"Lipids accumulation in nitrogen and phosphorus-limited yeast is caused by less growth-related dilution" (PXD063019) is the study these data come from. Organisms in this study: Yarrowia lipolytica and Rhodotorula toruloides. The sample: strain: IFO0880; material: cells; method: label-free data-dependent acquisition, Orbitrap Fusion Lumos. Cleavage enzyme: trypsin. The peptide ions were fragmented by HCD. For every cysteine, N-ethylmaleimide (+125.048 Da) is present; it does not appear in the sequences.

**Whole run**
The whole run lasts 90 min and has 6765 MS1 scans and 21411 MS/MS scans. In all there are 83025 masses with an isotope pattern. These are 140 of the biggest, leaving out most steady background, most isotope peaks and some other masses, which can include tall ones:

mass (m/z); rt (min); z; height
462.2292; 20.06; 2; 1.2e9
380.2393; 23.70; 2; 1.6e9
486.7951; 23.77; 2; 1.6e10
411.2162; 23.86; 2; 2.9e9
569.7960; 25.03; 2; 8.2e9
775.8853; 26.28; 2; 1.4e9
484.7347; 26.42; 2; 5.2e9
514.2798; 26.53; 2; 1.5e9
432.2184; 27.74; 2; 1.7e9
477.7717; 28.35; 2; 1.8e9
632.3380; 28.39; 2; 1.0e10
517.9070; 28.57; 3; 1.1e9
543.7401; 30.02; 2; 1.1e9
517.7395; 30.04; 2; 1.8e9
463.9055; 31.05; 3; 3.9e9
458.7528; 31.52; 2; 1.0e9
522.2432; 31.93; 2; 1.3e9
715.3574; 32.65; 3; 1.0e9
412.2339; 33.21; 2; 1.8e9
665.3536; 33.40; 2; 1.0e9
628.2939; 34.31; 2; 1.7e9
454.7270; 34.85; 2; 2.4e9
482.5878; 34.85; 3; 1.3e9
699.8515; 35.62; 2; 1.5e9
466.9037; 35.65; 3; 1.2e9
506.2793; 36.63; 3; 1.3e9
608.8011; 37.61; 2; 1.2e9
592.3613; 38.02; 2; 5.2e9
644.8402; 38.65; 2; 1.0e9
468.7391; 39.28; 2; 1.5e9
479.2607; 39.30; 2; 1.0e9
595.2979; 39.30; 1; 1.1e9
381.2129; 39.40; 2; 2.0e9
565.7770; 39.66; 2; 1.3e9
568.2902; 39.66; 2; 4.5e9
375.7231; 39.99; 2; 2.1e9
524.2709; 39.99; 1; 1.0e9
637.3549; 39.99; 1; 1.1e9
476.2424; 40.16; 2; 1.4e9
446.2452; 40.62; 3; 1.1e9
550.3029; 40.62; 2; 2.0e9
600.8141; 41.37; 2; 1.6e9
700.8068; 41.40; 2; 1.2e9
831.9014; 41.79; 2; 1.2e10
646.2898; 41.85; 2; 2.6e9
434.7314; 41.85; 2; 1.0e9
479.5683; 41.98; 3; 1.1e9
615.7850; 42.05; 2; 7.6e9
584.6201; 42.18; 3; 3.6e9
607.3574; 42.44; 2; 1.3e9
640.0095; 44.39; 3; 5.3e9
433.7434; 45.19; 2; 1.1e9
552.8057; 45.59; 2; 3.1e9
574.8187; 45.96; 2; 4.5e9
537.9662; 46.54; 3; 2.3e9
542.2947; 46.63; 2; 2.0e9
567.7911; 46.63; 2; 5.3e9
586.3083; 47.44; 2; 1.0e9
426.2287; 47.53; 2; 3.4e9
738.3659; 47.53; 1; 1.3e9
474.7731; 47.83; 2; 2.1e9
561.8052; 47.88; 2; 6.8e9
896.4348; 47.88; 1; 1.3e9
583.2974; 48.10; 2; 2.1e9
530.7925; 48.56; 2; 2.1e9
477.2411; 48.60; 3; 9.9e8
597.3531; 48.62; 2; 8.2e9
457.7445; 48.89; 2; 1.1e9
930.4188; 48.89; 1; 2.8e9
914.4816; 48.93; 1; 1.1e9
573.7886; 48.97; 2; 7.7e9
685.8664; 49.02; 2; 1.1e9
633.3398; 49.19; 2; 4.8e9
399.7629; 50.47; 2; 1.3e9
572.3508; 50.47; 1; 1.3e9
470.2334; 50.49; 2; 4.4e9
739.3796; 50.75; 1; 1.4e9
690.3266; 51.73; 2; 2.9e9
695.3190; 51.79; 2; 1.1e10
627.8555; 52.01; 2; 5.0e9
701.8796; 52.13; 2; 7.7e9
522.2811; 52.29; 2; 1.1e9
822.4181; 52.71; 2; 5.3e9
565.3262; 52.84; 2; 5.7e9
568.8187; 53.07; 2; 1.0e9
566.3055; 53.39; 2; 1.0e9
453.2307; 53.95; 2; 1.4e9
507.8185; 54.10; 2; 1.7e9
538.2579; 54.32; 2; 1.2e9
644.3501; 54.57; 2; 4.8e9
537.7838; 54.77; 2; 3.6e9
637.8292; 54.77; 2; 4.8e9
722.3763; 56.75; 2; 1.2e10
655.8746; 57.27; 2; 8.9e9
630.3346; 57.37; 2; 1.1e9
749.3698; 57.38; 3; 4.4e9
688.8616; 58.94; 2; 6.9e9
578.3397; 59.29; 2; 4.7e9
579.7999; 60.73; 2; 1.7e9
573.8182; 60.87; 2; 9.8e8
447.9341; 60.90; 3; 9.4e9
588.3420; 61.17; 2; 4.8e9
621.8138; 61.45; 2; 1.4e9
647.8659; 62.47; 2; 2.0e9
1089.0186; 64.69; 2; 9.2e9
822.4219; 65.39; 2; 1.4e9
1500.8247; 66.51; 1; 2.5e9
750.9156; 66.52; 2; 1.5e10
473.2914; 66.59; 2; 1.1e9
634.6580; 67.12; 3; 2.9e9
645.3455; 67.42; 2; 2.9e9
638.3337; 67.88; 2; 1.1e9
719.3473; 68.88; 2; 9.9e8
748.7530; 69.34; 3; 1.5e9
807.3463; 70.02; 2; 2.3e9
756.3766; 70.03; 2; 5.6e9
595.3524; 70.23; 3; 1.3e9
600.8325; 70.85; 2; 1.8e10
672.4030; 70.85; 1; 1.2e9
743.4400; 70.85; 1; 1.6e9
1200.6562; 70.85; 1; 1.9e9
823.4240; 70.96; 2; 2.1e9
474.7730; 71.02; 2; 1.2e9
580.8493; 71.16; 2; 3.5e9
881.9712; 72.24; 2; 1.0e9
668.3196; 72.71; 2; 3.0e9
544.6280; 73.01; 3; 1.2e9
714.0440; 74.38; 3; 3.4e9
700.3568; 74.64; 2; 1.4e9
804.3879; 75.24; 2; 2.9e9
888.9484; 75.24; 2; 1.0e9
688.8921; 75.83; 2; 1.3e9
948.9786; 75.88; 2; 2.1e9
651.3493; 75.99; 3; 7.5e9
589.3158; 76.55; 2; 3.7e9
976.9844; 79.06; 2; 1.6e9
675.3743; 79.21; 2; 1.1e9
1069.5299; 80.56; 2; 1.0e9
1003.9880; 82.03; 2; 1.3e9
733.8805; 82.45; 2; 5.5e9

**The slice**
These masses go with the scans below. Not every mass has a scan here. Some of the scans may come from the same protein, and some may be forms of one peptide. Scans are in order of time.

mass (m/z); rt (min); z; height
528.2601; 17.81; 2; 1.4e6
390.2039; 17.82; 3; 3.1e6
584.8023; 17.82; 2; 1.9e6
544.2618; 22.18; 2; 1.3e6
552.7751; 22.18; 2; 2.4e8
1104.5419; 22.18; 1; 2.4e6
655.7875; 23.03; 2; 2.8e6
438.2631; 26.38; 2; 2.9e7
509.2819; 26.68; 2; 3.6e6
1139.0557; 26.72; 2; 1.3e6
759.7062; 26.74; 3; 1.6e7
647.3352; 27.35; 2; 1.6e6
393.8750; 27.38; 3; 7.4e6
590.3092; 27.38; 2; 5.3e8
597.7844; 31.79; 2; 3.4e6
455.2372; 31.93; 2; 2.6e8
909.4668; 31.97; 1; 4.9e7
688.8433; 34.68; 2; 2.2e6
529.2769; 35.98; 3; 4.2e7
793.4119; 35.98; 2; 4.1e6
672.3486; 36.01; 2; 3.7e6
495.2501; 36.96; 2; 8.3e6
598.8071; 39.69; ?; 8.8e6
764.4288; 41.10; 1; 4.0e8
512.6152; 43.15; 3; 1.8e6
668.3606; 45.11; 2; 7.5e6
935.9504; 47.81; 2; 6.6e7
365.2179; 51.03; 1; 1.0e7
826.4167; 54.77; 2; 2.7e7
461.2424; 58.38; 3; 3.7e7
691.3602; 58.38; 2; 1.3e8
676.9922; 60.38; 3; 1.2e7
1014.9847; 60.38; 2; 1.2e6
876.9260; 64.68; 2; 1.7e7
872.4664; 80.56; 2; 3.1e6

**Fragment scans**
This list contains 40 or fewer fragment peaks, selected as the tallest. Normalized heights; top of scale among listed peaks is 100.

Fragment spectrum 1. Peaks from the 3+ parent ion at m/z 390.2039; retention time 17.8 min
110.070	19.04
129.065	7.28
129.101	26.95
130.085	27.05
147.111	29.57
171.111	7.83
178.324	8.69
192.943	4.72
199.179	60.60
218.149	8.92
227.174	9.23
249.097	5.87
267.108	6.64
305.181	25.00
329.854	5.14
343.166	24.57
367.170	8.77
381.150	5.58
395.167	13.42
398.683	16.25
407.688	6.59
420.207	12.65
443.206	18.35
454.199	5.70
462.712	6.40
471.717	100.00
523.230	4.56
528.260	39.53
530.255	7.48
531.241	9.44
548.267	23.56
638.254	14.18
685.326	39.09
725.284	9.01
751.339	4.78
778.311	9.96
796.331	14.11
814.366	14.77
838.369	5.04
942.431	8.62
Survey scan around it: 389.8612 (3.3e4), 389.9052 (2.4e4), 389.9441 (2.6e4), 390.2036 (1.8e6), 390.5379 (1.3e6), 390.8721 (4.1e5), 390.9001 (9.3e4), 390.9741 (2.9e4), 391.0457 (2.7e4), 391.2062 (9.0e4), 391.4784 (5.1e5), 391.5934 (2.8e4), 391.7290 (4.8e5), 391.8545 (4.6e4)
Annotation: 147.11 y1, 218.15 y2, 305.18 y3, 420.21 y4, 548.27 y5, 685.33 y6, 343.17 y6^2, 814.37 y7, 407.69 y7^2, 443.21 y8^2, 942.43 y9, 471.72 y9^2, 528.26 y10^2, 227.17 b2, 129.10 y1-H2O, 130.09 y1-NH3, 530.26 y5-H2O, 531.24 y5-NH3, 398.68 y7-H2O^2, 462.71 y9-H2O^2, 199.18 a2, 129.07 GA internal, 171.11 LG internal, 249.10 EH-H2O internal, 267.11 EH internal, 381.15 HQD internal, 395.17 EHQ internal, 110.07 immonium H
Proposed peptide: LLGAEHQDSAK (prob. 99%)
From: Acetyltransferase (FGENESH: predicted gene_10.114, A0A0K3CQF1)

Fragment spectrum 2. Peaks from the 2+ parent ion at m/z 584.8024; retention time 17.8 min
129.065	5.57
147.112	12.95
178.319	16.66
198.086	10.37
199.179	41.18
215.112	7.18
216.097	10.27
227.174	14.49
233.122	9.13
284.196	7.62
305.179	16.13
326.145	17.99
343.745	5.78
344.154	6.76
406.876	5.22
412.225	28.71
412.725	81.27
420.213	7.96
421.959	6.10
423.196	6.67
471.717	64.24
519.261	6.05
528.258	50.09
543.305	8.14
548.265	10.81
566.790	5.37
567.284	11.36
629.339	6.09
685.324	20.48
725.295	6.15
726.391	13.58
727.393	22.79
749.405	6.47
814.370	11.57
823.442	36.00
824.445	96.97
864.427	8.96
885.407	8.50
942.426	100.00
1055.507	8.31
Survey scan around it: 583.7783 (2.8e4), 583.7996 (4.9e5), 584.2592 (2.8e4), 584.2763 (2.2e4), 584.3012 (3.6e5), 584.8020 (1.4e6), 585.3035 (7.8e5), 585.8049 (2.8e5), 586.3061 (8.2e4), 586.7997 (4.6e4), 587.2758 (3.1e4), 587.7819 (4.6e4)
Same neutral mass as scan 1, at another charge and at about the same time. The peaks in common include that scan's y3, y4, y5, y6, y7, y9, y9^2 and y10^2.
Annotation: 147.11 y1, 305.18 y3, 420.21 y4, 548.27 y5, 685.32 y6, 814.37 y7, 885.41 y8, 942.43 y9, 471.72 y9^2, 1055.51 y10, 528.26 y10^2, 227.17 b2, 284.20 b3, 749.41 b7, 864.43 b8, 519.26 y10-H2O^2, 199.18 a2
Proposed peptide: LLGAEHQDSAK (prob. 99%)
From: Acetyltransferase (FGENESH: predicted gene_10.114, A0A0K3CQF1)
Likely co-fragmented peptide: AGSQPPSPAQAR, 2+, precursor 583.80. Ions: 129.07 b2, 216.10 b3, 344.15 b4, 629.34 y6, 726.39 y7, 823.44 y8

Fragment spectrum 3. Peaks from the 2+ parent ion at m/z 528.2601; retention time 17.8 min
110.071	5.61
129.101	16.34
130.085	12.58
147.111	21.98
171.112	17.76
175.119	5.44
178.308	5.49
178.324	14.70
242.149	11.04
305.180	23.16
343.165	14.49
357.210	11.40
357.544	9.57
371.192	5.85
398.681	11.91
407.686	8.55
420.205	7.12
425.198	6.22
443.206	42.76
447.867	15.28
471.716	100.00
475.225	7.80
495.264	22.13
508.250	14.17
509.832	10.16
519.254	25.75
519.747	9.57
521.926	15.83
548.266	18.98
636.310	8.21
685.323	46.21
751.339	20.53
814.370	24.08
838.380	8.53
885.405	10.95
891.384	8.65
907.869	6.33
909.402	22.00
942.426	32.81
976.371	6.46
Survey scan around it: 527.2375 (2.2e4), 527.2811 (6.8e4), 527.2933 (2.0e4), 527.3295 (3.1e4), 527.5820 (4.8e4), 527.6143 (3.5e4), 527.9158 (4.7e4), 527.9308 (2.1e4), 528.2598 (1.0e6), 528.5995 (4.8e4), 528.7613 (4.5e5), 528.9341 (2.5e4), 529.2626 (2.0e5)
Relative to scan 1, the neutral mass is about 113.08 Da lighter. The two peak together, so the shorter may have broken off the longer in the ion source. Shared peaks include that scan's y5, y6, y6^2, y7, y7^2, y8^2, y9 and y9^2.
Annotation: 147.11 y1, 305.18 y3, 420.21 y4, 548.27 y5, 685.32 y6, 343.17 y6^2, 814.37 y7, 407.69 y7^2, 885.41 y8, 443.21 y8^2, 942.43 y9, 471.72 y9^2, 171.11 b2, 242.15 b3, 371.19 b4, 508.25 b5, 636.31 b6, 751.34 b7, 909.40 b9, 129.10 y1-H2O, 130.09 y1-NH3, 398.68 y7-H2O^2, 891.38 b9-H2O, 519.25 parent-H2O^2, 519.75 parent-NH3^2, 110.07 immonium H
Proposed peptide: LGAEHQDSAK (prob. 99%)
From: Acetyltransferase (FGENESH: predicted gene_10.114, A0A0K3CQF1)

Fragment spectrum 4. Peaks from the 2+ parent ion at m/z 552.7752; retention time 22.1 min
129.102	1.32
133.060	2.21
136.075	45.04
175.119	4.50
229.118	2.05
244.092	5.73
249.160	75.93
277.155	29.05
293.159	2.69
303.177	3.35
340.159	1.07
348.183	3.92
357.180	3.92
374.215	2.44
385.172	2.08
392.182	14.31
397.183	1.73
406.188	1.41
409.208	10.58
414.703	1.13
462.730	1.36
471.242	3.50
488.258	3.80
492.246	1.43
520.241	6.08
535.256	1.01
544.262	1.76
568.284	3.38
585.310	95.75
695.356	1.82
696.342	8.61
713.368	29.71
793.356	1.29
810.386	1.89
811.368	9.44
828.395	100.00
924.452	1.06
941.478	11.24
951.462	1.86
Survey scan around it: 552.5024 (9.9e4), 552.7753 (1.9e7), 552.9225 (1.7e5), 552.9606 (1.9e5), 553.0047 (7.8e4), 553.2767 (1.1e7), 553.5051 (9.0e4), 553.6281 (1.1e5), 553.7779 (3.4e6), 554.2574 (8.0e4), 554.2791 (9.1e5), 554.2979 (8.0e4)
Annotation: 175.12 y1, 303.18 y2, 374.22 y3, 488.26 y4, 585.31 y5, 293.16 y5^2, 713.37 y6, 828.40 y7, 414.70 y7^2, 941.48 y8, 471.24 y8^2, 277.16 b2, 392.18 b3, 520.24 b4, 568.28 y5-NH3, 696.34 y6-NH3, 810.39 y7-H2O, 811.37 y7-NH3, 406.19 y7-NH3^2, 924.45 y8-NH3, 462.73 y8-NH3^2, 249.16 a2, 492.25 a4, 544.26 parent-NH3^2, 229.12 LD internal, 244.09 DQ internal, 340.16 QPN internal, 136.08 immonium Y
Proposed peptide: YLDQPNAQR (prob. 99%)
From: Acetyltransferase (FGENESH: predicted gene_10.114, A0A0K3CQF1)

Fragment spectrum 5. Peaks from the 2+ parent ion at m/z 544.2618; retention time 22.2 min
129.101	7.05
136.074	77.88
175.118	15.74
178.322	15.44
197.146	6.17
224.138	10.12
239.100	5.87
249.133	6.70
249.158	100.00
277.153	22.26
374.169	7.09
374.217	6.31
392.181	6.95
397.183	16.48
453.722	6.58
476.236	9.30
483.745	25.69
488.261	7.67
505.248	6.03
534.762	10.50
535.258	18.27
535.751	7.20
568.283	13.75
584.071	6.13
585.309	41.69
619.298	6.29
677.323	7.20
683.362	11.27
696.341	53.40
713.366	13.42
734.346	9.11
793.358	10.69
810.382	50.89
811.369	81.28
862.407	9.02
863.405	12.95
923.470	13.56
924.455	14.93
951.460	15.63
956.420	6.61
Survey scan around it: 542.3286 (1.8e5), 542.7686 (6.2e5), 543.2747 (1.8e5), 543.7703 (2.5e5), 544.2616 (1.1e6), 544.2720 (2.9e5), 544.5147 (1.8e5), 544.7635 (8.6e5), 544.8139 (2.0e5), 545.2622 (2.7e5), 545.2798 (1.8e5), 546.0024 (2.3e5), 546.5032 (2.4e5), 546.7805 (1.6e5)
Compared with scan 4, this peptide measures about 17.03 Da lighter. Recurring here: scan 4's b2, b3, y1, y3, y4 and y5. Moved by the same mass: scan 4's y6 to 696.34, y7 to 811.37, y8 to 924.46.
Annotation: 175.12 y1, 374.22 y3, 488.26 y4, 585.31 y5, 696.34 y6, 811.37 y7, 924.46 y8, 277.15 b2, 392.18 b3, 568.28 y5-NH3, 793.36 y7-H2O, 397.18 y7-H2O^2, 453.72 y8-H2O^2, 374.17 b3-H2O, 249.16 a2, 535.26 parent-H2O^2, 535.75 parent-NH3^2, 136.07 immonium Y
Proposed peptide: YLDQ[-17.0265]PNAQR (prob. 75%); something unlisted (prob. 25%)
From: Acetyltransferase (FGENESH: predicted gene_10.114, A0A0K3CQF1), if the peptide is right

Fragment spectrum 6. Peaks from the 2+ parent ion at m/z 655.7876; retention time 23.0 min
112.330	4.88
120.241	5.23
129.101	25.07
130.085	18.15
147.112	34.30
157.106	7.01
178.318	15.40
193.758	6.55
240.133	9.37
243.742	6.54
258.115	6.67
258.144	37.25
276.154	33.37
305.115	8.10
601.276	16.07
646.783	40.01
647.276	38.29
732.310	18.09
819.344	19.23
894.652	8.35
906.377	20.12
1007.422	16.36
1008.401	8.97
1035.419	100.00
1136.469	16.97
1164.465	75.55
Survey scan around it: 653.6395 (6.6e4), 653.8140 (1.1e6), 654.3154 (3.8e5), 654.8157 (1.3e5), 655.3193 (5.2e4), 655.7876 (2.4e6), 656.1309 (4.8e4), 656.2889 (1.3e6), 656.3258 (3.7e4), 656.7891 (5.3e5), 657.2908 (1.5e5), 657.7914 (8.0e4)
Annotation: 147.11 y1, 276.15 y2, 601.28 b4, 732.31 b5, 819.34 b6, 906.38 b7, 1035.42 b8, 1164.47 b9, 129.10 y1-H2O, 130.09 y1-NH3, 258.14 y2-H2O, 1136.47 y9-H2O, 1007.42 a8, 646.78 parent-H2O^2, 647.28 parent-NH3^2
Proposed peptide: RWEEMSSEEK (prob. 99%)
From: BY PROTMAP: gi|342319490|gb|EGU11438.1| Serine/arginine repetitive matrix protein 1 [Rhodotorula glutinis ATCC 204091] (FGENESH: predicted gene_13.133, A0A0K3CP24)

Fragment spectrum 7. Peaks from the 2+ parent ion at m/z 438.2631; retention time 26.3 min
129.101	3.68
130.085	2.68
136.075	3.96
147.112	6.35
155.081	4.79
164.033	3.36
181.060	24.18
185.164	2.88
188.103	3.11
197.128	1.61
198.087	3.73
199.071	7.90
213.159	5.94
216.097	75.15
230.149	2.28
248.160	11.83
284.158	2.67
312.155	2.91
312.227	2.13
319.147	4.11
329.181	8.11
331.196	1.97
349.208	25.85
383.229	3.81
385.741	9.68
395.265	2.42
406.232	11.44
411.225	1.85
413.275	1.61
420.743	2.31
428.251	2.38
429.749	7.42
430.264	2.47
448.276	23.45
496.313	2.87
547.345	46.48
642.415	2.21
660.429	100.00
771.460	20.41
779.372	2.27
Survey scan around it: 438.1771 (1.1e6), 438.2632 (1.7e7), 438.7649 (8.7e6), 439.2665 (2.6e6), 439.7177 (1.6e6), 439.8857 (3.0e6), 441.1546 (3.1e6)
Annotation: 147.11 y1, 248.16 y2, 349.21 y3, 448.28 y4, 547.35 y5, 660.43 y6, 216.10 b2, 329.18 b3, 428.25 b4, 129.10 y1-H2O, 130.09 y1-NH3, 230.15 y2-H2O, 331.20 y3-H2O, 430.26 y4-H2O, 642.42 y6-H2O, 771.46 y7-NH3, 385.74 y7-H2O^2, 198.09 b2-H2O, 199.07 b2-NH3, 312.16 b3-NH3, 411.23 b4-NH3, 188.10 a2, 429.75 parent-NH3^2, 185.16 IV-CO internal, 213.16 IV internal, 312.23 IVV internal, 413.28 IVVT internal
Proposed peptide: SQIVVTTK (prob. 99%)
From: BY PROTMAP: gi|342320513|gb|EGU12453.1| Voltage-gated potassium channel beta-2 subunit [Rhodotorula glutinis ATCC 204091] (FGENESH: predicted gene_7.172, A0A0K3CL50)

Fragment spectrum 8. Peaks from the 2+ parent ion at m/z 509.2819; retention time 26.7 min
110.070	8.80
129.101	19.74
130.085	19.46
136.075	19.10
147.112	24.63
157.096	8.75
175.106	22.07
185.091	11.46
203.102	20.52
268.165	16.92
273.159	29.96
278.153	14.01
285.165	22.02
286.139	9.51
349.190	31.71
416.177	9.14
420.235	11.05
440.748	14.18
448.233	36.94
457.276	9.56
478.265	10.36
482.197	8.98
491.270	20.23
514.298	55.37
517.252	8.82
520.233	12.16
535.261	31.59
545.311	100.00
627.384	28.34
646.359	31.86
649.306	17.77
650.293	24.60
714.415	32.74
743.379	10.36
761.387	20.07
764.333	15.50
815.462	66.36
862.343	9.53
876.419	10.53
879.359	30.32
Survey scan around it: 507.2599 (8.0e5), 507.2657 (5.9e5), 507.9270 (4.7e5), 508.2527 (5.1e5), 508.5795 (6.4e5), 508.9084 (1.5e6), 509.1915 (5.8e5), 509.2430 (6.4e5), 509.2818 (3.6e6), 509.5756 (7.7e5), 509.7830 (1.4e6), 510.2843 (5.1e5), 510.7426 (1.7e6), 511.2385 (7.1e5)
Annotation: 147.11 y1, 457.28 y4, 514.30 y5, 627.38 y6, 714.42 y7, 815.46 y8, 203.10 b2, 129.10 y1-H2O, 130.09 y1-NH3, 185.09 b2-H2O, 286.14 b3-H2O, 175.11 a2, 268.17 LGP internal
Proposed peptide: TTTSLGPNVK (prob. 99%)
From: Ribosomal protein S11-domain containing protein (AAT19DRAFT_9265, A0A2T0AJK2)

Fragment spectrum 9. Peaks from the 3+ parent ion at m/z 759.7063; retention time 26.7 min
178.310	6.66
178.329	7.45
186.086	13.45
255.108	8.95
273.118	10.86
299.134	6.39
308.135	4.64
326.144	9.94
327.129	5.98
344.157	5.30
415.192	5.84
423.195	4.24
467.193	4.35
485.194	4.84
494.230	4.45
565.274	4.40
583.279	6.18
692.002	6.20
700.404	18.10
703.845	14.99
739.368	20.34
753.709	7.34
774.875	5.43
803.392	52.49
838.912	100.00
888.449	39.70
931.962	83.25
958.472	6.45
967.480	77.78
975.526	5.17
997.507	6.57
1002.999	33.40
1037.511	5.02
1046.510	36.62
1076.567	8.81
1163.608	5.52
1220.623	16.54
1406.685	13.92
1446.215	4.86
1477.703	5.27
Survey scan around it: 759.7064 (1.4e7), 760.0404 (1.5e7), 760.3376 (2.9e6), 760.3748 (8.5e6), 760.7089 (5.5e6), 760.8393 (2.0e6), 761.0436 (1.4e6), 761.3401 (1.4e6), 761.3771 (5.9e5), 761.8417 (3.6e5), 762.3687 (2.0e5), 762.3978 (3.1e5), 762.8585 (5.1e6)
Annotation: 700.40 y7, 975.53 y10, 1076.57 y11, 1163.61 y12, 1220.62 y13, 1406.69 y15, 703.85 y15^2, 1477.70 y16, 739.37 y16^2, 774.88 y17^2, 803.39 y18^2, 838.91 y19^2, 888.45 y20^2, 931.96 y21^2, 967.48 y22^2, 1003.00 y23^2, 1046.51 y24^2, 186.09 b2, 273.12 b3, 344.16 b4, 415.19 b5, 958.47 y22-H2O^2, 1037.51 y24-H2O^2, 255.11 b3-H2O, 326.14 b4-H2O, 327.13 b4-NH3, 485.19 b6-NH3, 583.28 b7-H2O, 753.71 parent-H2O^3
Proposed peptide: ANSAASVAGAAGEGSTSSTPTAAGRK (prob. 99%)
From: BY PROTMAP: gi|342319729|gb|EGU11676.1| Proteophosphoglycan ppg4 [Rhodotorula glutinis ATCC 204091] (FGENESH: predicted gene_6.404, A0A0K3CK69)

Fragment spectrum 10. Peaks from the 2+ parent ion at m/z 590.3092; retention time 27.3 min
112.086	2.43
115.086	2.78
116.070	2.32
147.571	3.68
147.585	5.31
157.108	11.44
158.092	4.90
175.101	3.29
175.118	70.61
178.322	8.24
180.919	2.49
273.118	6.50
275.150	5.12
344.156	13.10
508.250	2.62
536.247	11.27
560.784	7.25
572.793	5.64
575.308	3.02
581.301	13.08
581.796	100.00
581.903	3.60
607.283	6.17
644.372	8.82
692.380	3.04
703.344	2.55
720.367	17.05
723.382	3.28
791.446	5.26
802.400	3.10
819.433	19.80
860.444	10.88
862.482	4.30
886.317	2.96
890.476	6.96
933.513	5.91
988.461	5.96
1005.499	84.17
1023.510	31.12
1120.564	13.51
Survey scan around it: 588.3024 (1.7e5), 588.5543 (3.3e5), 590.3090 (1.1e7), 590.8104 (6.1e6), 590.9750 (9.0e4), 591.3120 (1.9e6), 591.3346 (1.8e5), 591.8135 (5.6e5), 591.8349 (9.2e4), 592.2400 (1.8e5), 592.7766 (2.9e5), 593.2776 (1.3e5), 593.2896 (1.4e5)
Annotation: 175.12 y1, 644.37 y6, 860.44 y8, 1023.51 y9, 536.25 b4, 607.28 b5, 720.37 b6, 819.43 b7, 890.48 b8, 1005.50 b9, 157.11 y1-H2O, 158.09 y1-NH3, 273.12 y2-NH3, 344.16 y3-NH3, 703.34 b6-NH3, 508.25 a4, 862.48 a8, 581.30 parent-H2O^2, 581.80 parent-NH3^2, 112.09 immonium R-NH3
Proposed peptide: RYSEALVADR (prob. 99%)
From: BY PROTMAP: gi|342320513|gb|EGU12453.1| Voltage-gated potassium channel beta-2 subunit [Rhodotorula glutinis ATCC 204091] (FGENESH: predicted gene_7.172, A0A0K3CL50)

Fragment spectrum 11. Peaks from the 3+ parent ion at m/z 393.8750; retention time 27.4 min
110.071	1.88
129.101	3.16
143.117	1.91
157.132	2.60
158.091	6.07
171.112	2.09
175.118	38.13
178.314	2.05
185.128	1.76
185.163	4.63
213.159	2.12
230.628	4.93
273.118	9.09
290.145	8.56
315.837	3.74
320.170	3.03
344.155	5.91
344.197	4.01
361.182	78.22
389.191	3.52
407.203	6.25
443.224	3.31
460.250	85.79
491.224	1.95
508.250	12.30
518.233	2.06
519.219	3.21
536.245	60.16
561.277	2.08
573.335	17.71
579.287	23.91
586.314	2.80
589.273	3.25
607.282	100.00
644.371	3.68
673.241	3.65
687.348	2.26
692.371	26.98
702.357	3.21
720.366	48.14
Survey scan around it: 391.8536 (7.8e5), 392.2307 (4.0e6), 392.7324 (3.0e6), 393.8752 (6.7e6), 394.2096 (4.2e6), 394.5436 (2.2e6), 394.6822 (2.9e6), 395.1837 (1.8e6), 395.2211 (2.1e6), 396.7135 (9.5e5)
The same neutral mass as scan 10, at another charge and at about the same time. The peaks in common include that scan's b4, b5, b6, y1 and y6.
Annotation: 175.12 y1, 290.15 y2, 361.18 y3, 460.25 y4, 230.63 y4^2, 573.34 y5, 644.37 y6, 320.17 b2, 407.20 b3, 536.25 b4, 607.28 b5, 720.37 b6, 158.09 y1-NH3, 273.12 y2-NH3, 344.16 y3-NH3, 443.22 y4-NH3, 389.19 b3-H2O, 518.23 b4-H2O, 519.22 b4-NH3, 589.27 b5-H2O, 702.36 b6-H2O, 508.25 a4, 579.29 a5, 692.37 a6, 143.12 VA-CO internal, 157.13 AL-CO internal, 171.11 VA internal, 185.13 AL internal, 185.16 LV-CO internal, 213.16 LV internal
Proposed peptide: RYSEALVADR (prob. 99%)
From: BY PROTMAP: gi|342320513|gb|EGU12453.1| Voltage-gated potassium channel beta-2 subunit [Rhodotorula glutinis ATCC 204091] (FGENESH: predicted gene_7.172, A0A0K3CL50)

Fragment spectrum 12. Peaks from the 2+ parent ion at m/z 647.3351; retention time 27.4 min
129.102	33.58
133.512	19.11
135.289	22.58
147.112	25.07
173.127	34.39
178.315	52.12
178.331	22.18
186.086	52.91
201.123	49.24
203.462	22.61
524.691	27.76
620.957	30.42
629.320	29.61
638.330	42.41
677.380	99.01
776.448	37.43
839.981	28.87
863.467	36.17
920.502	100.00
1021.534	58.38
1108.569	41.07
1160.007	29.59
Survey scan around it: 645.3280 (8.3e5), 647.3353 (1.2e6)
Annotation: 147.11 y1, 677.38 y7, 776.45 y8, 863.47 y9, 920.50 y10, 1021.53 y11, 1108.57 y12, 186.09 b2, 129.10 y1-H2O, 638.33 parent-H2O^2
Proposed peptide: ANSTGSVGTIASTK (prob. 50%); ANSTGSVGTLASTK (prob. 50%)
From: BY PROTMAP: gi|342319729|gb|EGU11676.1| Proteophosphoglycan ppg4 [Rhodotorula glutinis ATCC 204091] (FGENESH: predicted gene_6.404, A0A0K3CK69)

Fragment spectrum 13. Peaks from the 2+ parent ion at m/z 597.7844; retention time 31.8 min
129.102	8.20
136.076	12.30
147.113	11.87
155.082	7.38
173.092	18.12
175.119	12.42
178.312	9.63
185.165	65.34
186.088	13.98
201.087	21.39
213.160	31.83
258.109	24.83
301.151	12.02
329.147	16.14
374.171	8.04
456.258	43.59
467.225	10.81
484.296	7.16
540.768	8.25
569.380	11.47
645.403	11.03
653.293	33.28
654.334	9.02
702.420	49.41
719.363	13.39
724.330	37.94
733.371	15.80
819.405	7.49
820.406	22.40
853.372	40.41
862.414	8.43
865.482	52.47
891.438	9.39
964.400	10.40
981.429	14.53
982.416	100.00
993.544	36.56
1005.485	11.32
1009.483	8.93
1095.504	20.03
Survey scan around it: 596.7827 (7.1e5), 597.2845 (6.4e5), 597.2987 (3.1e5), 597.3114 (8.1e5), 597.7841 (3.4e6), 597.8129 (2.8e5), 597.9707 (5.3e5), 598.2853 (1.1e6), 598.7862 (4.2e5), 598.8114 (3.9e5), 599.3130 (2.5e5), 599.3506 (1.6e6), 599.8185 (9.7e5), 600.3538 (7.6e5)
Annotation: 175.12 y1, 467.23 y3, 653.29 y5, 724.33 y6, 853.37 y7, 982.42 y8, 1095.50 y9, 213.16 b2, 964.40 y8-H2O, 185.17 a2, 136.08 immonium Y
Proposed peptide: VLEEAGEYER (prob. 99%)
From: Acetyltransferase (FGENESH: predicted gene_10.114, A0A0K3CQF1)
Likely co-fragmented peptide: AEGAYGGSGVVVK, 2+, precursor 597.31. Ions: 147.11 y1, 201.09 b2, 258.11 b3, 329.15 b4, 702.42 y8, 865.48 y9, 993.54 y11

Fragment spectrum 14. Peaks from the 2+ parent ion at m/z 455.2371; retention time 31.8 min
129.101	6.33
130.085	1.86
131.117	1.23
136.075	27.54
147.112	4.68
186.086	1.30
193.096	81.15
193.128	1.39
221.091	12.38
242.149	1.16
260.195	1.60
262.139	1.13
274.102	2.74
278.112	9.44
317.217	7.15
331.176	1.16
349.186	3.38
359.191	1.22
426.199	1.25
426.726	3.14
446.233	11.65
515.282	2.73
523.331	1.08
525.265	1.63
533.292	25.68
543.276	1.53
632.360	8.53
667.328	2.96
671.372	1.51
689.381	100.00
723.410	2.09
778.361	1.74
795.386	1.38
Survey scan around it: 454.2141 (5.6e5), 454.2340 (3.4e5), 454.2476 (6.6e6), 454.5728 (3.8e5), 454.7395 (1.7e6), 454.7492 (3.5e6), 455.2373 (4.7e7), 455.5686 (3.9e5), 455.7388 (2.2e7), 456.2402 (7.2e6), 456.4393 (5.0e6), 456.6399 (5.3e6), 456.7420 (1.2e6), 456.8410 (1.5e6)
Annotation: 147.11 y1, 260.20 y2, 317.22 y3, 533.29 y5, 632.36 y6, 689.38 y7, 426.73 y8^2, 221.09 b2, 278.11 b3, 129.10 y1-H2O, 130.09 y1-NH3, 515.28 y5-H2O, 671.37 y7-H2O, 193.10 a2, 446.23 parent-H2O^2, 274.10 SEG internal, 136.08 immonium Y
Proposed peptide: GYGVSEGLK (prob. 99%)
From: BY PROTMAP: gi|342320513|gb|EGU12453.1| Voltage-gated potassium channel beta-2 subunit [Rhodotorula glutinis ATCC 204091] (FGENESH: predicted gene_7.172, A0A0K3CL50)

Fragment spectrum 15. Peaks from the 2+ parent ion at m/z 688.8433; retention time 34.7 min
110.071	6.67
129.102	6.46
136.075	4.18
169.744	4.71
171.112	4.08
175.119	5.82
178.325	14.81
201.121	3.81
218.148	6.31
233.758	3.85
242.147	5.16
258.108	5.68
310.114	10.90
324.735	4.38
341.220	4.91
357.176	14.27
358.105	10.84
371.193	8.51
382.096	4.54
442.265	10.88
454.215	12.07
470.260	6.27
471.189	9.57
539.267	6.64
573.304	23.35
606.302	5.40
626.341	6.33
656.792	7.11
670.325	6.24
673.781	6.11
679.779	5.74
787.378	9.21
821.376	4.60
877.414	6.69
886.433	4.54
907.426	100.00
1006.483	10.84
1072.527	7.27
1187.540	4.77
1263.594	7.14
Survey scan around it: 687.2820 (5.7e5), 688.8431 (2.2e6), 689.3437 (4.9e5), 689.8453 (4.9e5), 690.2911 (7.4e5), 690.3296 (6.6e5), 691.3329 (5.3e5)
Annotation: 175.12 y1, 907.43 y7, 454.22 y7^2, 1006.48 y8, 1263.59 y11, 171.11 b2, 242.15 b3, 371.19 b4, 470.26 b5, 442.27 a5, 258.11 QE internal, 357.18 GAEV internal, 136.08 immonium Y
Proposed peptide: IGAEVPQEQYSR (prob. 99%)
From: BY PROTMAP: gi|342320513|gb|EGU12453.1| Voltage-gated potassium channel beta-2 subunit [Rhodotorula glutinis ATCC 204091] (FGENESH: predicted gene_7.172, A0A0K3CL50)

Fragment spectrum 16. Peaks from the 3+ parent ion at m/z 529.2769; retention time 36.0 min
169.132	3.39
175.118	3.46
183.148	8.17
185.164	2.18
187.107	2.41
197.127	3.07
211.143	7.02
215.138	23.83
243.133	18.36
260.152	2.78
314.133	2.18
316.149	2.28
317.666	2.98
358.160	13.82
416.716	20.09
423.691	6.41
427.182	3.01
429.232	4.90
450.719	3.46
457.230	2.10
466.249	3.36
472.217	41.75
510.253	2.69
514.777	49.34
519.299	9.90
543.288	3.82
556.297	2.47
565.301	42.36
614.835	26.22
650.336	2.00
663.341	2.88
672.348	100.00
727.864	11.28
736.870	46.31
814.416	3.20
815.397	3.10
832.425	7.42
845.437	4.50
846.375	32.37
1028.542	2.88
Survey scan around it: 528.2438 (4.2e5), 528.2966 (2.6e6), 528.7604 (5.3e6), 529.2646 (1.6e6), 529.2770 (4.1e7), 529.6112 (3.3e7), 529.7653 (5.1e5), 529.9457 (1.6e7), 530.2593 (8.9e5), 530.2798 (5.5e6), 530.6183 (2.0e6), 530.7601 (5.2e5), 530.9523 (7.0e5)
Annotation: 175.12 y1, 519.30 y4, 260.15 y4^2, 317.67 y5^2, 832.43 y7, 416.72 y7^2, 466.25 y8^2, 1028.54 y9, 514.78 y9^2, 565.30 y10^2, 614.84 y11^2, 672.35 y12^2, 736.87 y13^2, 243.13 b2, 358.16 b3, 457.23 b4, 814.42 y7-H2O, 815.40 y7-NH3, 556.30 y10-H2O^2, 663.34 y12-H2O^2, 727.86 y13-H2O^2, 215.14 a2, 429.23 a4, 169.13 PV-CO internal, 197.13 PV internal, 314.13 PTD internal, 316.15 DVT internal, 510.25 PVPTD internal
Proposed peptide: IEDVTPVPTDSTRR (prob. 99%)
From: Ribosomal protein S11-domain containing protein (AAT19DRAFT_9265, A0A2T0AJK2)

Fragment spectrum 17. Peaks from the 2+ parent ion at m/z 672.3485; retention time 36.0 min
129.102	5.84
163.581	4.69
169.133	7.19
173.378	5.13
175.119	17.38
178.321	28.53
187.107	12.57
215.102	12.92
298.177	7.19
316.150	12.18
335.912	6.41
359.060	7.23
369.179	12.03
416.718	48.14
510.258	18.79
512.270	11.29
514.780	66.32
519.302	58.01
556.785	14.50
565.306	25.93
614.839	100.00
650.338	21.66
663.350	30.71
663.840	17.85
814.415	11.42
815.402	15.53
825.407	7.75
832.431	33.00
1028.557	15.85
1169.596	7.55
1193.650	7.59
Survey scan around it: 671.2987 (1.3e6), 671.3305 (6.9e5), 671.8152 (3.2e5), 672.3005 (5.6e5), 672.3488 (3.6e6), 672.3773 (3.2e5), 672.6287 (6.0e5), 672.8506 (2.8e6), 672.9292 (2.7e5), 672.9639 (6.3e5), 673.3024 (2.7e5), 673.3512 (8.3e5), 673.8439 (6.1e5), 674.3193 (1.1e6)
Compared with scan 16, the neutral mass is about 242.13 Da lighter. Shared peaks include that scan's y1, y4, y7, y7^2, y9, y9^2, y10^2 and y11^2. Shifted by that mass: scan 16's b4 to 215.10 (b2 here).
Annotation: 175.12 y1, 519.30 y4, 832.43 y7, 416.72 y7^2, 1028.56 y9, 514.78 y9^2, 565.31 y10^2, 614.84 y11^2, 215.10 b2, 316.15 b3, 512.27 b5, 825.41 b8, 1169.60 b11, 814.42 y7-H2O, 815.40 y7-NH3, 556.79 y10-NH3^2, 187.11 a2, 663.35 parent-H2O^2, 663.84 parent-NH3^2, 298.18 VTP internal, 510.26 PVPTD internal
Proposed peptide: DVTPVPTDSTRR (prob. 99%)
From: Ribosomal protein S11-domain containing protein (AAT19DRAFT_9265, A0A2T0AJK2)

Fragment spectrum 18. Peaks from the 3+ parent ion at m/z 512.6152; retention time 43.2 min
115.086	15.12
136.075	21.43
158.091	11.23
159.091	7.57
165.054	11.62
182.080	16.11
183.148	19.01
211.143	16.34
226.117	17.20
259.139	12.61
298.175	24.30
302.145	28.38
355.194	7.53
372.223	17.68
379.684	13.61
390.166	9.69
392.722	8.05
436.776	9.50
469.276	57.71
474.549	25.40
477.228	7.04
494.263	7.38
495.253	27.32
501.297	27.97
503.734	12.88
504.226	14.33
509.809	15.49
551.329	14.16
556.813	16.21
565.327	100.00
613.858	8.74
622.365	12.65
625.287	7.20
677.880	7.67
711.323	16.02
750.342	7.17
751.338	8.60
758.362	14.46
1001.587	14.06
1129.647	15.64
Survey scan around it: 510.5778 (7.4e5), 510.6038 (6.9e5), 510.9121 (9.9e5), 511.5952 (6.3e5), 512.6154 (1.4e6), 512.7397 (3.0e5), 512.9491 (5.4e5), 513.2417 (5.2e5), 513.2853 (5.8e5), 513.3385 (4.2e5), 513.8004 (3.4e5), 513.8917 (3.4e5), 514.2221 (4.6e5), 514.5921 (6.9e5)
Annotation: 182.08 y1, 436.78 b8^2, 1001.59 b9, 501.30 b9^2, 1129.65 b10, 565.33 b10^2, 613.86 b11^2, 677.88 b12^2, 390.17 y3-NH3, 556.81 b10-NH3^2, 136.08 immonium Y
Proposed peptide: LGLHRPVVEQPQY (prob. 90%)
From: BY PROTMAP: gi|342320513|gb|EGU12453.1| Voltage-gated potassium channel beta-2 subunit [Rhodotorula glutinis ATCC 204091] (FGENESH: predicted gene_7.172, A0A0K3CL50)

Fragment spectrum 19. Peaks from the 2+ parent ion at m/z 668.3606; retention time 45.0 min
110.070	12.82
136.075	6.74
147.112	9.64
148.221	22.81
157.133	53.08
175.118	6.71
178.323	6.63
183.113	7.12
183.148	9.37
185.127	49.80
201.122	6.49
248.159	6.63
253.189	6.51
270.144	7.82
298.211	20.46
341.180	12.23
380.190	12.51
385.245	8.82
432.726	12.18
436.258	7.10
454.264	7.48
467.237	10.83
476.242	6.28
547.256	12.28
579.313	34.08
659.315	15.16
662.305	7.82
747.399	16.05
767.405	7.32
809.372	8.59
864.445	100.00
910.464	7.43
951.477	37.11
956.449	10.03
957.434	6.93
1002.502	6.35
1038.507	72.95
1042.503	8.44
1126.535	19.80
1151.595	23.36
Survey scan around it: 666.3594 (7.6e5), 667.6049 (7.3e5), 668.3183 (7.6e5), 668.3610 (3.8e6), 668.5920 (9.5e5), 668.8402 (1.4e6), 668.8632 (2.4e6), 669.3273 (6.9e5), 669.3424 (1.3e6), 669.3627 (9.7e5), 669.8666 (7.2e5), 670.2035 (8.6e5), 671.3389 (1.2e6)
Annotation: 147.11 y1, 248.16 y2, 579.31 y5, 864.45 y8, 432.73 y8^2, 951.48 y9, 476.24 y9^2, 1038.51 y10, 1151.60 y11, 185.13 b2, 298.21 b3, 385.25 b4, 467.24 y9-H2O^2, 454.26 b5-H2O, 157.13 a2, 183.11 LS-H2O internal, 201.12 LS internal, 270.14 TPA internal, 136.08 immonium Y
Proposed peptide: ALLSSPSTPAYTK (prob. 99%)
From: BY PROTMAP: gi|342319490|gb|EGU11438.1| Serine/arginine repetitive matrix protein 1 [Rhodotorula glutinis ATCC 204091] (FGENESH: predicted gene_13.133, A0A0K3CP24)

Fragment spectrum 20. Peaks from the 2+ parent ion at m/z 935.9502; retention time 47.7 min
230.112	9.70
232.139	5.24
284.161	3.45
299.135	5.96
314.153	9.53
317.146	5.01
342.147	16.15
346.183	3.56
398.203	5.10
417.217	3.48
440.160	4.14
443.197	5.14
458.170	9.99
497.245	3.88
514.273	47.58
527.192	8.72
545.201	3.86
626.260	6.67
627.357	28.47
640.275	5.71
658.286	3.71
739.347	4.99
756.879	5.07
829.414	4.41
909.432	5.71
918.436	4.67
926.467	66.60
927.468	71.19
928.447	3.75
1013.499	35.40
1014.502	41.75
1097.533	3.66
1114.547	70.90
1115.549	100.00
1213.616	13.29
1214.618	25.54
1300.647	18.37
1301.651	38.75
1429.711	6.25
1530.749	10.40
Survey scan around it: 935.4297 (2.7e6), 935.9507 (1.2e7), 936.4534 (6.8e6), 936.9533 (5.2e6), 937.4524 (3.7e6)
Annotation: 232.14 y2, 346.18 y3, 417.22 y4, 514.27 y5, 627.36 y6, 829.41 y8, 926.47 y9, 1013.50 y10, 1114.55 y11, 1213.62 y12, 1300.65 y13, 342.15 b2, 443.20 b3, 658.29 b5, 497.25 y5-NH3, 640.28 b5-H2O, 739.35 b6-H2O, 314.15 a2, 230.11 TQ internal, 299.14 TQS-H2O internal, 317.15 TQS internal, 440.16 CTQ-H2O internal, 458.17 CTQ internal, 545.20 CTQS internal, 927.47 y9 M+1, 1014.50 y10 M+1
Proposed peptide: ICTQSVTSPSDLPANGR (prob. 99%)
From: RHTO0S02e07558g1_1 (RHTO0S_02e07558g, A0A061ANB1)

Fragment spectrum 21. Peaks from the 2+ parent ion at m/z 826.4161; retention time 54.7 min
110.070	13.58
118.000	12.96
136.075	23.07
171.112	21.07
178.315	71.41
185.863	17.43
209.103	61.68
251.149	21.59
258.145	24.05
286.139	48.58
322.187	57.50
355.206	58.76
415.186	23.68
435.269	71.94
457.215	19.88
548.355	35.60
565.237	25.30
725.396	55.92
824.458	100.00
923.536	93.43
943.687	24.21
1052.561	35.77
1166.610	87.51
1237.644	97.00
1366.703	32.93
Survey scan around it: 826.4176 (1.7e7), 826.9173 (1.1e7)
Annotation: 355.21 y3, 725.40 y6, 824.46 y7, 923.54 y8, 1052.56 y9, 1166.61 y10, 1237.64 y11, 1366.70 y12, 286.14 b3, 415.19 b4, 258.15 a3, 171.11 GL internal, 209.10 HA internal, 251.15 IH internal, 322.19 IHA internal, 110.07 immonium H
Proposed peptide: DGLEANEVVQEIHAK (prob. 99%)
From: BY PROTMAP: gi|342319490|gb|EGU11438.1| Serine/arginine repetitive matrix protein 1 [Rhodotorula glutinis ATCC 204091] (FGENESH: predicted gene_13.133, A0A0K3CP24)

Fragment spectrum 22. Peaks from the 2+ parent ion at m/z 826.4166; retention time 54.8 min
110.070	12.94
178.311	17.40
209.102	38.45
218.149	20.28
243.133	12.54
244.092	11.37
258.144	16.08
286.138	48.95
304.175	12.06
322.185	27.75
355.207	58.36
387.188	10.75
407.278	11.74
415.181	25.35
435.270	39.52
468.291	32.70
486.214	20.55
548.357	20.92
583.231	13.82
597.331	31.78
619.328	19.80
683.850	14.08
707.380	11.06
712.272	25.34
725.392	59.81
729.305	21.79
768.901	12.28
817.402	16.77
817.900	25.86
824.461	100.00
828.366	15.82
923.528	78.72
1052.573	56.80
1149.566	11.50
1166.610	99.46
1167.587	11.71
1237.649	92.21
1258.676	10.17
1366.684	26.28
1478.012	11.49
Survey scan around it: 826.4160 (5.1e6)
Same precursor as scan 21 and at about the same time. Shared peaks include that scan's y3, y6, y7, y8, y9, y10, y11 and y12.
Annotation: 218.15 y2, 355.21 y3, 468.29 y4, 597.33 y5, 725.39 y6, 824.46 y7, 923.53 y8, 1052.57 y9, 1166.61 y10, 1237.65 y11, 619.33 y11^2, 1366.68 y12, 683.85 y12^2, 768.90 y14^2, 286.14 b3, 415.18 b4, 486.21 b5, 729.31 b7, 828.37 b8, 707.38 y6-H2O, 583.23 b6-NH3, 712.27 b7-NH3, 258.14 a3, 387.19 a4, 817.40 parent-H2O^2, 817.90 parent-NH3^2, 209.10 HA internal, 243.13 LE internal, 244.09 NE internal, 322.19 IHA internal, 110.07 immonium H
Proposed peptide: DGLEANEVVQEIHAK (prob. 99%)
From: BY PROTMAP: gi|342319490|gb|EGU11438.1| Serine/arginine repetitive matrix protein 1 [Rhodotorula glutinis ATCC 204091] (FGENESH: predicted gene_13.133, A0A0K3CP24)

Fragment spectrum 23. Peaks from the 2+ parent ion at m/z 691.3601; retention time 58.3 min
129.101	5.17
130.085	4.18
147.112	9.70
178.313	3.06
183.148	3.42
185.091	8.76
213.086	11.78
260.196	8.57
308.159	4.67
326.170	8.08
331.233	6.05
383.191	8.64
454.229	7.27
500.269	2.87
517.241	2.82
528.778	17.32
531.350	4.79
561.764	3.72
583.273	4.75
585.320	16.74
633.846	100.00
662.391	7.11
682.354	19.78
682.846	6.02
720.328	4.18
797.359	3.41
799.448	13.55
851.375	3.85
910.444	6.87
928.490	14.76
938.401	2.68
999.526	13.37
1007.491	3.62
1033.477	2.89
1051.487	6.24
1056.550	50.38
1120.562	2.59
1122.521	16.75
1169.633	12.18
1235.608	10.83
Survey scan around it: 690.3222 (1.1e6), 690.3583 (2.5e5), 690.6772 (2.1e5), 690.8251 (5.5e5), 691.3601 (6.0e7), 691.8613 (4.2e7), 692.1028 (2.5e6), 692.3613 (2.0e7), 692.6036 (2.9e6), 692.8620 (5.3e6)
Annotation: 147.11 y1, 260.20 y2, 331.23 y3, 531.35 y5, 662.39 y6, 799.45 y7, 928.49 y8, 999.53 y9, 500.27 y9^2, 1056.55 y10, 528.78 y10^2, 1169.63 y11, 585.32 y11^2, 633.85 y12^2, 213.09 b2, 326.17 b3, 383.19 b4, 454.23 b5, 583.27 b6, 720.33 b7, 851.38 b8, 938.40 b9, 1051.49 b10, 1122.52 b11, 561.76 b11^2, 1235.61 b12, 129.10 y1-H2O, 130.09 y1-NH3, 308.16 b3-H2O, 1033.48 b10-H2O, 517.24 b10-H2O^2, 185.09 a2, 682.35 parent-H2O^2, 682.85 parent-NH3^2
Proposed peptide: DPLGAEHMSLALK (prob. 99%)
From: Acetyltransferase (FGENESH: predicted gene_10.114, A0A0K3CQF1)

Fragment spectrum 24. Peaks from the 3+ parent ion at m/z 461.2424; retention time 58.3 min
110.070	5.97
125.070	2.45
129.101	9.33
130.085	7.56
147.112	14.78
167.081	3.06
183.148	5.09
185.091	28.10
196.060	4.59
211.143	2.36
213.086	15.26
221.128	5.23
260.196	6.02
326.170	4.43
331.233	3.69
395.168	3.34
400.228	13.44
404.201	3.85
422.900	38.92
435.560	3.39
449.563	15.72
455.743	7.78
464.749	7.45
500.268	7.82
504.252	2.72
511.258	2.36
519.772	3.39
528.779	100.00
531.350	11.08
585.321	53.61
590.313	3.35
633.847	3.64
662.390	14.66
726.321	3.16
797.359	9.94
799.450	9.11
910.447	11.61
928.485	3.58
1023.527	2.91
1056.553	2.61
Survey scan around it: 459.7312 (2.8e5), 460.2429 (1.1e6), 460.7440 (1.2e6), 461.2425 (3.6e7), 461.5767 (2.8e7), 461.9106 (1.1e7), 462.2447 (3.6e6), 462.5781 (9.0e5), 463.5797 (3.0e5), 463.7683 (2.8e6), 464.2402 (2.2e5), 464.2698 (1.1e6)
Same neutral mass as scan 23, in a different charge state and at about the same time. The peaks in common include scan 23's y6, y7, y8, y9^2, y10, y10^2, y11^2 and y12^2.
Annotation: 147.11 y1, 260.20 y2, 331.23 y3, 531.35 y5, 662.39 y6, 799.45 y7, 400.23 y7^2, 928.49 y8, 464.75 y8^2, 500.27 y9^2, 1056.55 y10, 528.78 y10^2, 585.32 y11^2, 633.85 y12^2, 422.90 y12^3, 213.09 b2, 326.17 b3, 129.10 y1-H2O, 130.09 y1-NH3, 455.74 y8-H2O^2, 519.77 y10-H2O^2, 185.09 a2, 183.15 PL-CO internal, 211.14 PL internal, 395.17 GAEH internal, 110.07 immonium H
Proposed peptide: DPLGAEHMSLALK (prob. 99%)
From: Acetyltransferase (FGENESH: predicted gene_10.114, A0A0K3CQF1)

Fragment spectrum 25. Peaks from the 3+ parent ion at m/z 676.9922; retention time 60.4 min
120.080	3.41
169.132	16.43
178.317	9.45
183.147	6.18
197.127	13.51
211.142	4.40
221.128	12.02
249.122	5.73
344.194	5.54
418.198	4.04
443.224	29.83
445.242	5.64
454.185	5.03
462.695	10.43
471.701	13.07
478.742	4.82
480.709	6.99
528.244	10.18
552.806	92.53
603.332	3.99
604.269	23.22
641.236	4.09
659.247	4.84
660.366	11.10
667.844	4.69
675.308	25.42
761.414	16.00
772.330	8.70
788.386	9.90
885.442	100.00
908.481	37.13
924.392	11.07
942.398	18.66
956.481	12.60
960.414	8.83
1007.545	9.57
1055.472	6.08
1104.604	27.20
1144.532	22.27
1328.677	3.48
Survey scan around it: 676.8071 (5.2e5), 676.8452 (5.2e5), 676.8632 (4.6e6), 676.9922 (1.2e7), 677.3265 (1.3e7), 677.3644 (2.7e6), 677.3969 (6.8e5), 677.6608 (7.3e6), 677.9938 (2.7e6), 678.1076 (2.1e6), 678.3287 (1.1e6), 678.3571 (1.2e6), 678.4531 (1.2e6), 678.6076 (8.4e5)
Annotation: 604.27 y5, 675.31 y6, 788.39 y7, 885.44 y8, 443.22 y8^2, 956.48 y9, 478.74 y9^2, 659.25 b6, 772.33 b7, 960.41 b9, 480.71 b9^2, 1144.53 b11, 641.24 b6-H2O, 942.40 b9-H2O, 471.70 b9-H2O^2, 528.24 b10-H2O^2, 183.15 PL-CO internal, 211.14 PL internal
Proposed peptide: SEHSSMITSLAPLAGEENR (prob. 99%)
From: BY PROTMAP: gi|342319729|gb|EGU11676.1| Proteophosphoglycan ppg4 [Rhodotorula glutinis ATCC 204091] (FGENESH: predicted gene_6.404, A0A0K3CK69)
Likely co-fragmented peptide: FTPVFTGSALANK, 2+, precursor 676.86. Ions: 249.12 b2, 445.24 b4, 660.37 y7, 761.41 y8, 908.48 y9, 1104.60 y11

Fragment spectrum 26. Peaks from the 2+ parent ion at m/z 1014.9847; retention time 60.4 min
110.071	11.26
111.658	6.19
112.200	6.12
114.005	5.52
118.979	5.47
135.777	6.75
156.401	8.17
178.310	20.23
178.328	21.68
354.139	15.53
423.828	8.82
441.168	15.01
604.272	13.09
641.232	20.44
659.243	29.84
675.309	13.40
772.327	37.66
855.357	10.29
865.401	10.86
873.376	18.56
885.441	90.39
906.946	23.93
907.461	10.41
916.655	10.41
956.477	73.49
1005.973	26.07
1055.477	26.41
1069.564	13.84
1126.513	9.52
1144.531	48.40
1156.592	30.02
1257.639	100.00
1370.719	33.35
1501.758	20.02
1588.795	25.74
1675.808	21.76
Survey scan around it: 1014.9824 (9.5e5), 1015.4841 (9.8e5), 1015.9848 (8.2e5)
Same neutral mass as scan 25, at another charge and at about the same time. Recurring here: that scan's b6, b7, b11, y5, y6, y8 and y9.
Annotation: 604.27 y5, 675.31 y6, 885.44 y8, 956.48 y9, 1069.56 y10, 1156.59 y11, 1257.64 y12, 1370.72 y13, 1501.76 y14, 1588.80 y15, 1675.81 y16, 906.95 y17^2, 354.14 b3, 441.17 b4, 659.24 b6, 772.33 b7, 873.38 b8, 1144.53 b11, 641.23 b6-H2O, 855.36 b8-H2O, 1055.48 b10-H2O, 1126.51 b11-H2O, 1005.97 parent-H2O^2, 110.07 immonium H
Proposed peptide: SEHSSMITSLAPLAGEENR (prob. 99%)
From: BY PROTMAP: gi|342319729|gb|EGU11676.1| Proteophosphoglycan ppg4 [Rhodotorula glutinis ATCC 204091] (FGENESH: predicted gene_6.404, A0A0K3CK69)

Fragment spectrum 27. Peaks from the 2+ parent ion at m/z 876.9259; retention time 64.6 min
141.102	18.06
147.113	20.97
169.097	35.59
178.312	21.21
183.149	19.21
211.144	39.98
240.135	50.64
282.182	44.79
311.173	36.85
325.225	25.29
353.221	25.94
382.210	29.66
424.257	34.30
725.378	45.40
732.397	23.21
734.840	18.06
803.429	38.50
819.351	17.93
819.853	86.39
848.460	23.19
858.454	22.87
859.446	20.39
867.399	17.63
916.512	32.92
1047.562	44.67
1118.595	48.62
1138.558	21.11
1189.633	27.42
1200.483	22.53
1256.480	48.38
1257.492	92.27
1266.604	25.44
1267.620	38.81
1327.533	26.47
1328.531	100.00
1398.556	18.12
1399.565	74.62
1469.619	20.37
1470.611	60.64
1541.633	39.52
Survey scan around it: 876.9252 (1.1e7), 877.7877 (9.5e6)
Annotation: 147.11 y1, 732.40 y7, 803.43 y8, 916.51 y9, 1047.56 y10, 1118.60 y11, 1189.63 y12, 725.38 y14^2, 819.35 b8-H2O
Proposed peptide: ESSPYAAMLAAQDVATK (prob. 99%)
From: Ribosomal protein S11-domain containing protein (AAT19DRAFT_9265, A0A2T0AJK2)

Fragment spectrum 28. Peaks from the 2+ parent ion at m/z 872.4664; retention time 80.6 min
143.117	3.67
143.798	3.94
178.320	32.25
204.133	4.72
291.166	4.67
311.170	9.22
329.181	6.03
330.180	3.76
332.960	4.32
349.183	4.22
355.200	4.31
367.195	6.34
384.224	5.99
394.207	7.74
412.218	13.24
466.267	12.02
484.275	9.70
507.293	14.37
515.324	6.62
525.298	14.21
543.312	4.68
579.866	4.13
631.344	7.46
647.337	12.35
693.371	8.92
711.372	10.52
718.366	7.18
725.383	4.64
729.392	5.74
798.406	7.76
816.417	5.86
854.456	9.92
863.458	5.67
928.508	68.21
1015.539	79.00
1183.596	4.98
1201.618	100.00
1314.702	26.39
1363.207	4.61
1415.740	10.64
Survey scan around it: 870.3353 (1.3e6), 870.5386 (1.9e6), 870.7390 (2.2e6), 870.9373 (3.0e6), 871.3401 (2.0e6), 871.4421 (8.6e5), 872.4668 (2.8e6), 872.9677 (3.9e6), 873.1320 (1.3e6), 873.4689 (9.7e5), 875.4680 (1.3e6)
Annotation: 204.13 y2, 291.17 y3, 647.34 y7, 718.37 y8, 928.51 y10, 1015.54 y11, 1201.62 y12, 1314.70 y13, 1415.74 y14, 329.18 b4, 543.31 b6, 729.39 b7, 816.42 b8, 1183.60 y12-H2O, 311.17 b4-H2O, 412.22 b5-H2O, 525.30 b6-H2O, 798.41 b8-H2O, 143.12 a2, 863.46 parent-H2O^2
Proposed peptide: GLGTTIWSPLAGGELSGK (prob. 99%)
From: BY PROTMAP: gi|342320513|gb|EGU12453.1| Voltage-gated potassium channel beta-2 subunit [Rhodotorula glutinis ATCC 204091] (FGENESH: predicted gene_7.172, A0A0K3CL50)

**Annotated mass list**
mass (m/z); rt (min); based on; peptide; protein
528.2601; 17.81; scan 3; LGAEHQDSAK; Acetyltransferase (A0A0K3CQF1)
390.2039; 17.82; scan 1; LLGAEHQDSAK; Acetyltransferase (A0A0K3CQF1)
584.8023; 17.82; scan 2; LLGAEHQDSAK; Acetyltransferase (A0A0K3CQF1)
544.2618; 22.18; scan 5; YLDQ[-17.0265]PNAQR (uncertain); Acetyltransferase (A0A0K3CQF1), if the peptide is right
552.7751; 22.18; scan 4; YLDQPNAQR; Acetyltransferase (A0A0K3CQF1)
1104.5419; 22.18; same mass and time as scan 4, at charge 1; YLDQPNAQR; Acetyltransferase (A0A0K3CQF1)
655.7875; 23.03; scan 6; RWEEMSSEEK; BY PROTMAP: gi|342319490|gb|EGU11438.1| Serine/arginine repetitive matrix protein 1 [Rhodotorula glutinis ATCC 204091] (A0A0K3CP24)
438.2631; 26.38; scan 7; SQIVVTTK; BY PROTMAP: gi|342320513|gb|EGU12453.1| Voltage-gated potassium channel beta-2 subunit [Rhodotorula glutinis ATCC 204091] (A0A0K3CL50)
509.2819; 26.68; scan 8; TTTSLGPNVK; Ribosomal protein S11-domain containing protein (A0A2T0AJK2)
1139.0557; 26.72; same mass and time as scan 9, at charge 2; ANSAASVAGAAGEGSTSSTPTAAGRK; BY PROTMAP: gi|342319729|gb|EGU11676.1| Proteophosphoglycan ppg4 [Rhodotorula glutinis ATCC 204091] (A0A0K3CK69)
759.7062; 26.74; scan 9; ANSAASVAGAAGEGSTSSTPTAAGRK; BY PROTMAP: gi|342319729|gb|EGU11676.1| Proteophosphoglycan ppg4 [Rhodotorula glutinis ATCC 204091] (A0A0K3CK69)
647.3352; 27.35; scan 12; ANSTGSVGTIASTK (I or L uncertain); BY PROTMAP: gi|342319729|gb|EGU11676.1| Proteophosphoglycan ppg4 [Rhodotorula glutinis ATCC 204091] (A0A0K3CK69)
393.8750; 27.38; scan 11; RYSEALVADR; BY PROTMAP: gi|342320513|gb|EGU12453.1| Voltage-gated potassium channel beta-2 subunit [Rhodotorula glutinis ATCC 204091] (A0A0K3CL50)
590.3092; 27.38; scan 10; RYSEALVADR; BY PROTMAP: gi|342320513|gb|EGU12453.1| Voltage-gated potassium channel beta-2 subunit [Rhodotorula glutinis ATCC 204091] (A0A0K3CL50)
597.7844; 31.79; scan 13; VLEEAGEYER; Acetyltransferase (A0A0K3CQF1)
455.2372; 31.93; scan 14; GYGVSEGLK; BY PROTMAP: gi|342320513|gb|EGU12453.1| Voltage-gated potassium channel beta-2 subunit [Rhodotorula glutinis ATCC 204091] (A0A0K3CL50)
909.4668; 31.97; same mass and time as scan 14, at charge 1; GYGVSEGLK; BY PROTMAP: gi|342320513|gb|EGU12453.1| Voltage-gated potassium channel beta-2 subunit [Rhodotorula glutinis ATCC 204091] (A0A0K3CL50)
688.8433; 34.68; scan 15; IGAEVPQEQYSR; BY PROTMAP: gi|342320513|gb|EGU12453.1| Voltage-gated potassium channel beta-2 subunit [Rhodotorula glutinis ATCC 204091] (A0A0K3CL50)
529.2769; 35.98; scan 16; IEDVTPVPTDSTRR; Ribosomal protein S11-domain containing protein (A0A2T0AJK2)
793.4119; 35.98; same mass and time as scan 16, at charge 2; IEDVTPVPTDSTRR; Ribosomal protein S11-domain containing protein (A0A2T0AJK2)
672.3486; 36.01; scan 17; DVTPVPTDSTRR; Ribosomal protein S11-domain containing protein (A0A2T0AJK2)
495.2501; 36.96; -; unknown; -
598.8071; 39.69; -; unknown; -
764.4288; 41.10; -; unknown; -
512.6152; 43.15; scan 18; LGLHRPVVEQPQY; BY PROTMAP: gi|342320513|gb|EGU12453.1| Voltage-gated potassium channel beta-2 subunit [Rhodotorula glutinis ATCC 204091] (A0A0K3CL50)
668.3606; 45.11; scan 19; ALLSSPSTPAYTK; BY PROTMAP: gi|342319490|gb|EGU11438.1| Serine/arginine repetitive matrix protein 1 [Rhodotorula glutinis ATCC 204091] (A0A0K3CP24)
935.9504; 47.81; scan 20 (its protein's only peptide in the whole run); ICTQSVTSPSDLPANGR; RHTO0S02e07558g1_1 (A0A061ANB1) (rests on one peptide)
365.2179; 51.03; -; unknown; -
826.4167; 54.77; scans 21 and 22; DGLEANEVVQEIHAK; BY PROTMAP: gi|342319490|gb|EGU11438.1| Serine/arginine repetitive matrix protein 1 [Rhodotorula glutinis ATCC 204091] (A0A0K3CP24)
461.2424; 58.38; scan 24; DPLGAEHMSLALK; Acetyltransferase (A0A0K3CQF1)
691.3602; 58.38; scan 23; DPLGAEHMSLALK; Acetyltransferase (A0A0K3CQF1)
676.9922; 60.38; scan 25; SEHSSMITSLAPLAGEENR; BY PROTMAP: gi|342319729|gb|EGU11676.1| Proteophosphoglycan ppg4 [Rhodotorula glutinis ATCC 204091] (A0A0K3CK69)
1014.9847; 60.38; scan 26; SEHSSMITSLAPLAGEENR; BY PROTMAP: gi|342319729|gb|EGU11676.1| Proteophosphoglycan ppg4 [Rhodotorula glutinis ATCC 204091] (A0A0K3CK69)
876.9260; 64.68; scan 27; ESSPYAAMLAAQDVATK; Ribosomal protein S11-domain containing protein (A0A2T0AJK2)
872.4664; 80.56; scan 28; GLGTTIWSPLAGGELSGK; BY PROTMAP: gi|342320513|gb|EGU12453.1| Voltage-gated potassium channel beta-2 subunit [Rhodotorula glutinis ATCC 204091] (A0A0K3CL50)

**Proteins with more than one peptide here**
- Scans 1, 2, 3, 4, 13, 23 and 24: 5 peptides of Acetyltransferase (FGENESH: predicted gene_10.114, A0A0K3CQF1). These scans cover residues 37-45, 228-237, 723-735 and 859-869 of its 948 residues. Scan 5 may belong here too.
- Scans 6, 19, 21 and 22: 3 peptides of BY PROTMAP: gi|342319490|gb|EGU11438.1| Serine/arginine repetitive matrix protein 1 [Rhodotorula glutinis ATCC 204091] (FGENESH: predicted gene_13.133, A0A0K3CP24). These scans cover residues 188-200, 324-333 and 354-368 of its 696 residues.
- Scans 7, 10, 11, 14, 15, 18 and 28: 6 peptides of BY PROTMAP: gi|342320513|gb|EGU12453.1| Voltage-gated potassium channel beta-2 subunit [Rhodotorula glutinis ATCC 204091] (FGENESH: predicted gene_7.172, A0A0K3CL50). These scans cover residues 19-27, 87-96, 153-164, 186-193, 282-294 and 314-331 of its 447 residues.
- Scans 8, 16, 17 and 27: 4 peptides of Ribosomal protein S11-domain containing protein (AAT19DRAFT_9265, A0A2T0AJK2). These scans cover residues 12-21, 101-117 and 162-175 of its 184 residues.
- Scans 9, 12, 25 and 26: 3 peptides of BY PROTMAP: gi|342319729|gb|EGU11676.1| Proteophosphoglycan ppg4 [Rhodotorula glutinis ATCC 204091] (FGENESH: predicted gene_6.404, A0A0K3CK69). These scans cover residues 1402-1420, 3628-3641 and 3780-3805 of its 3827 residues.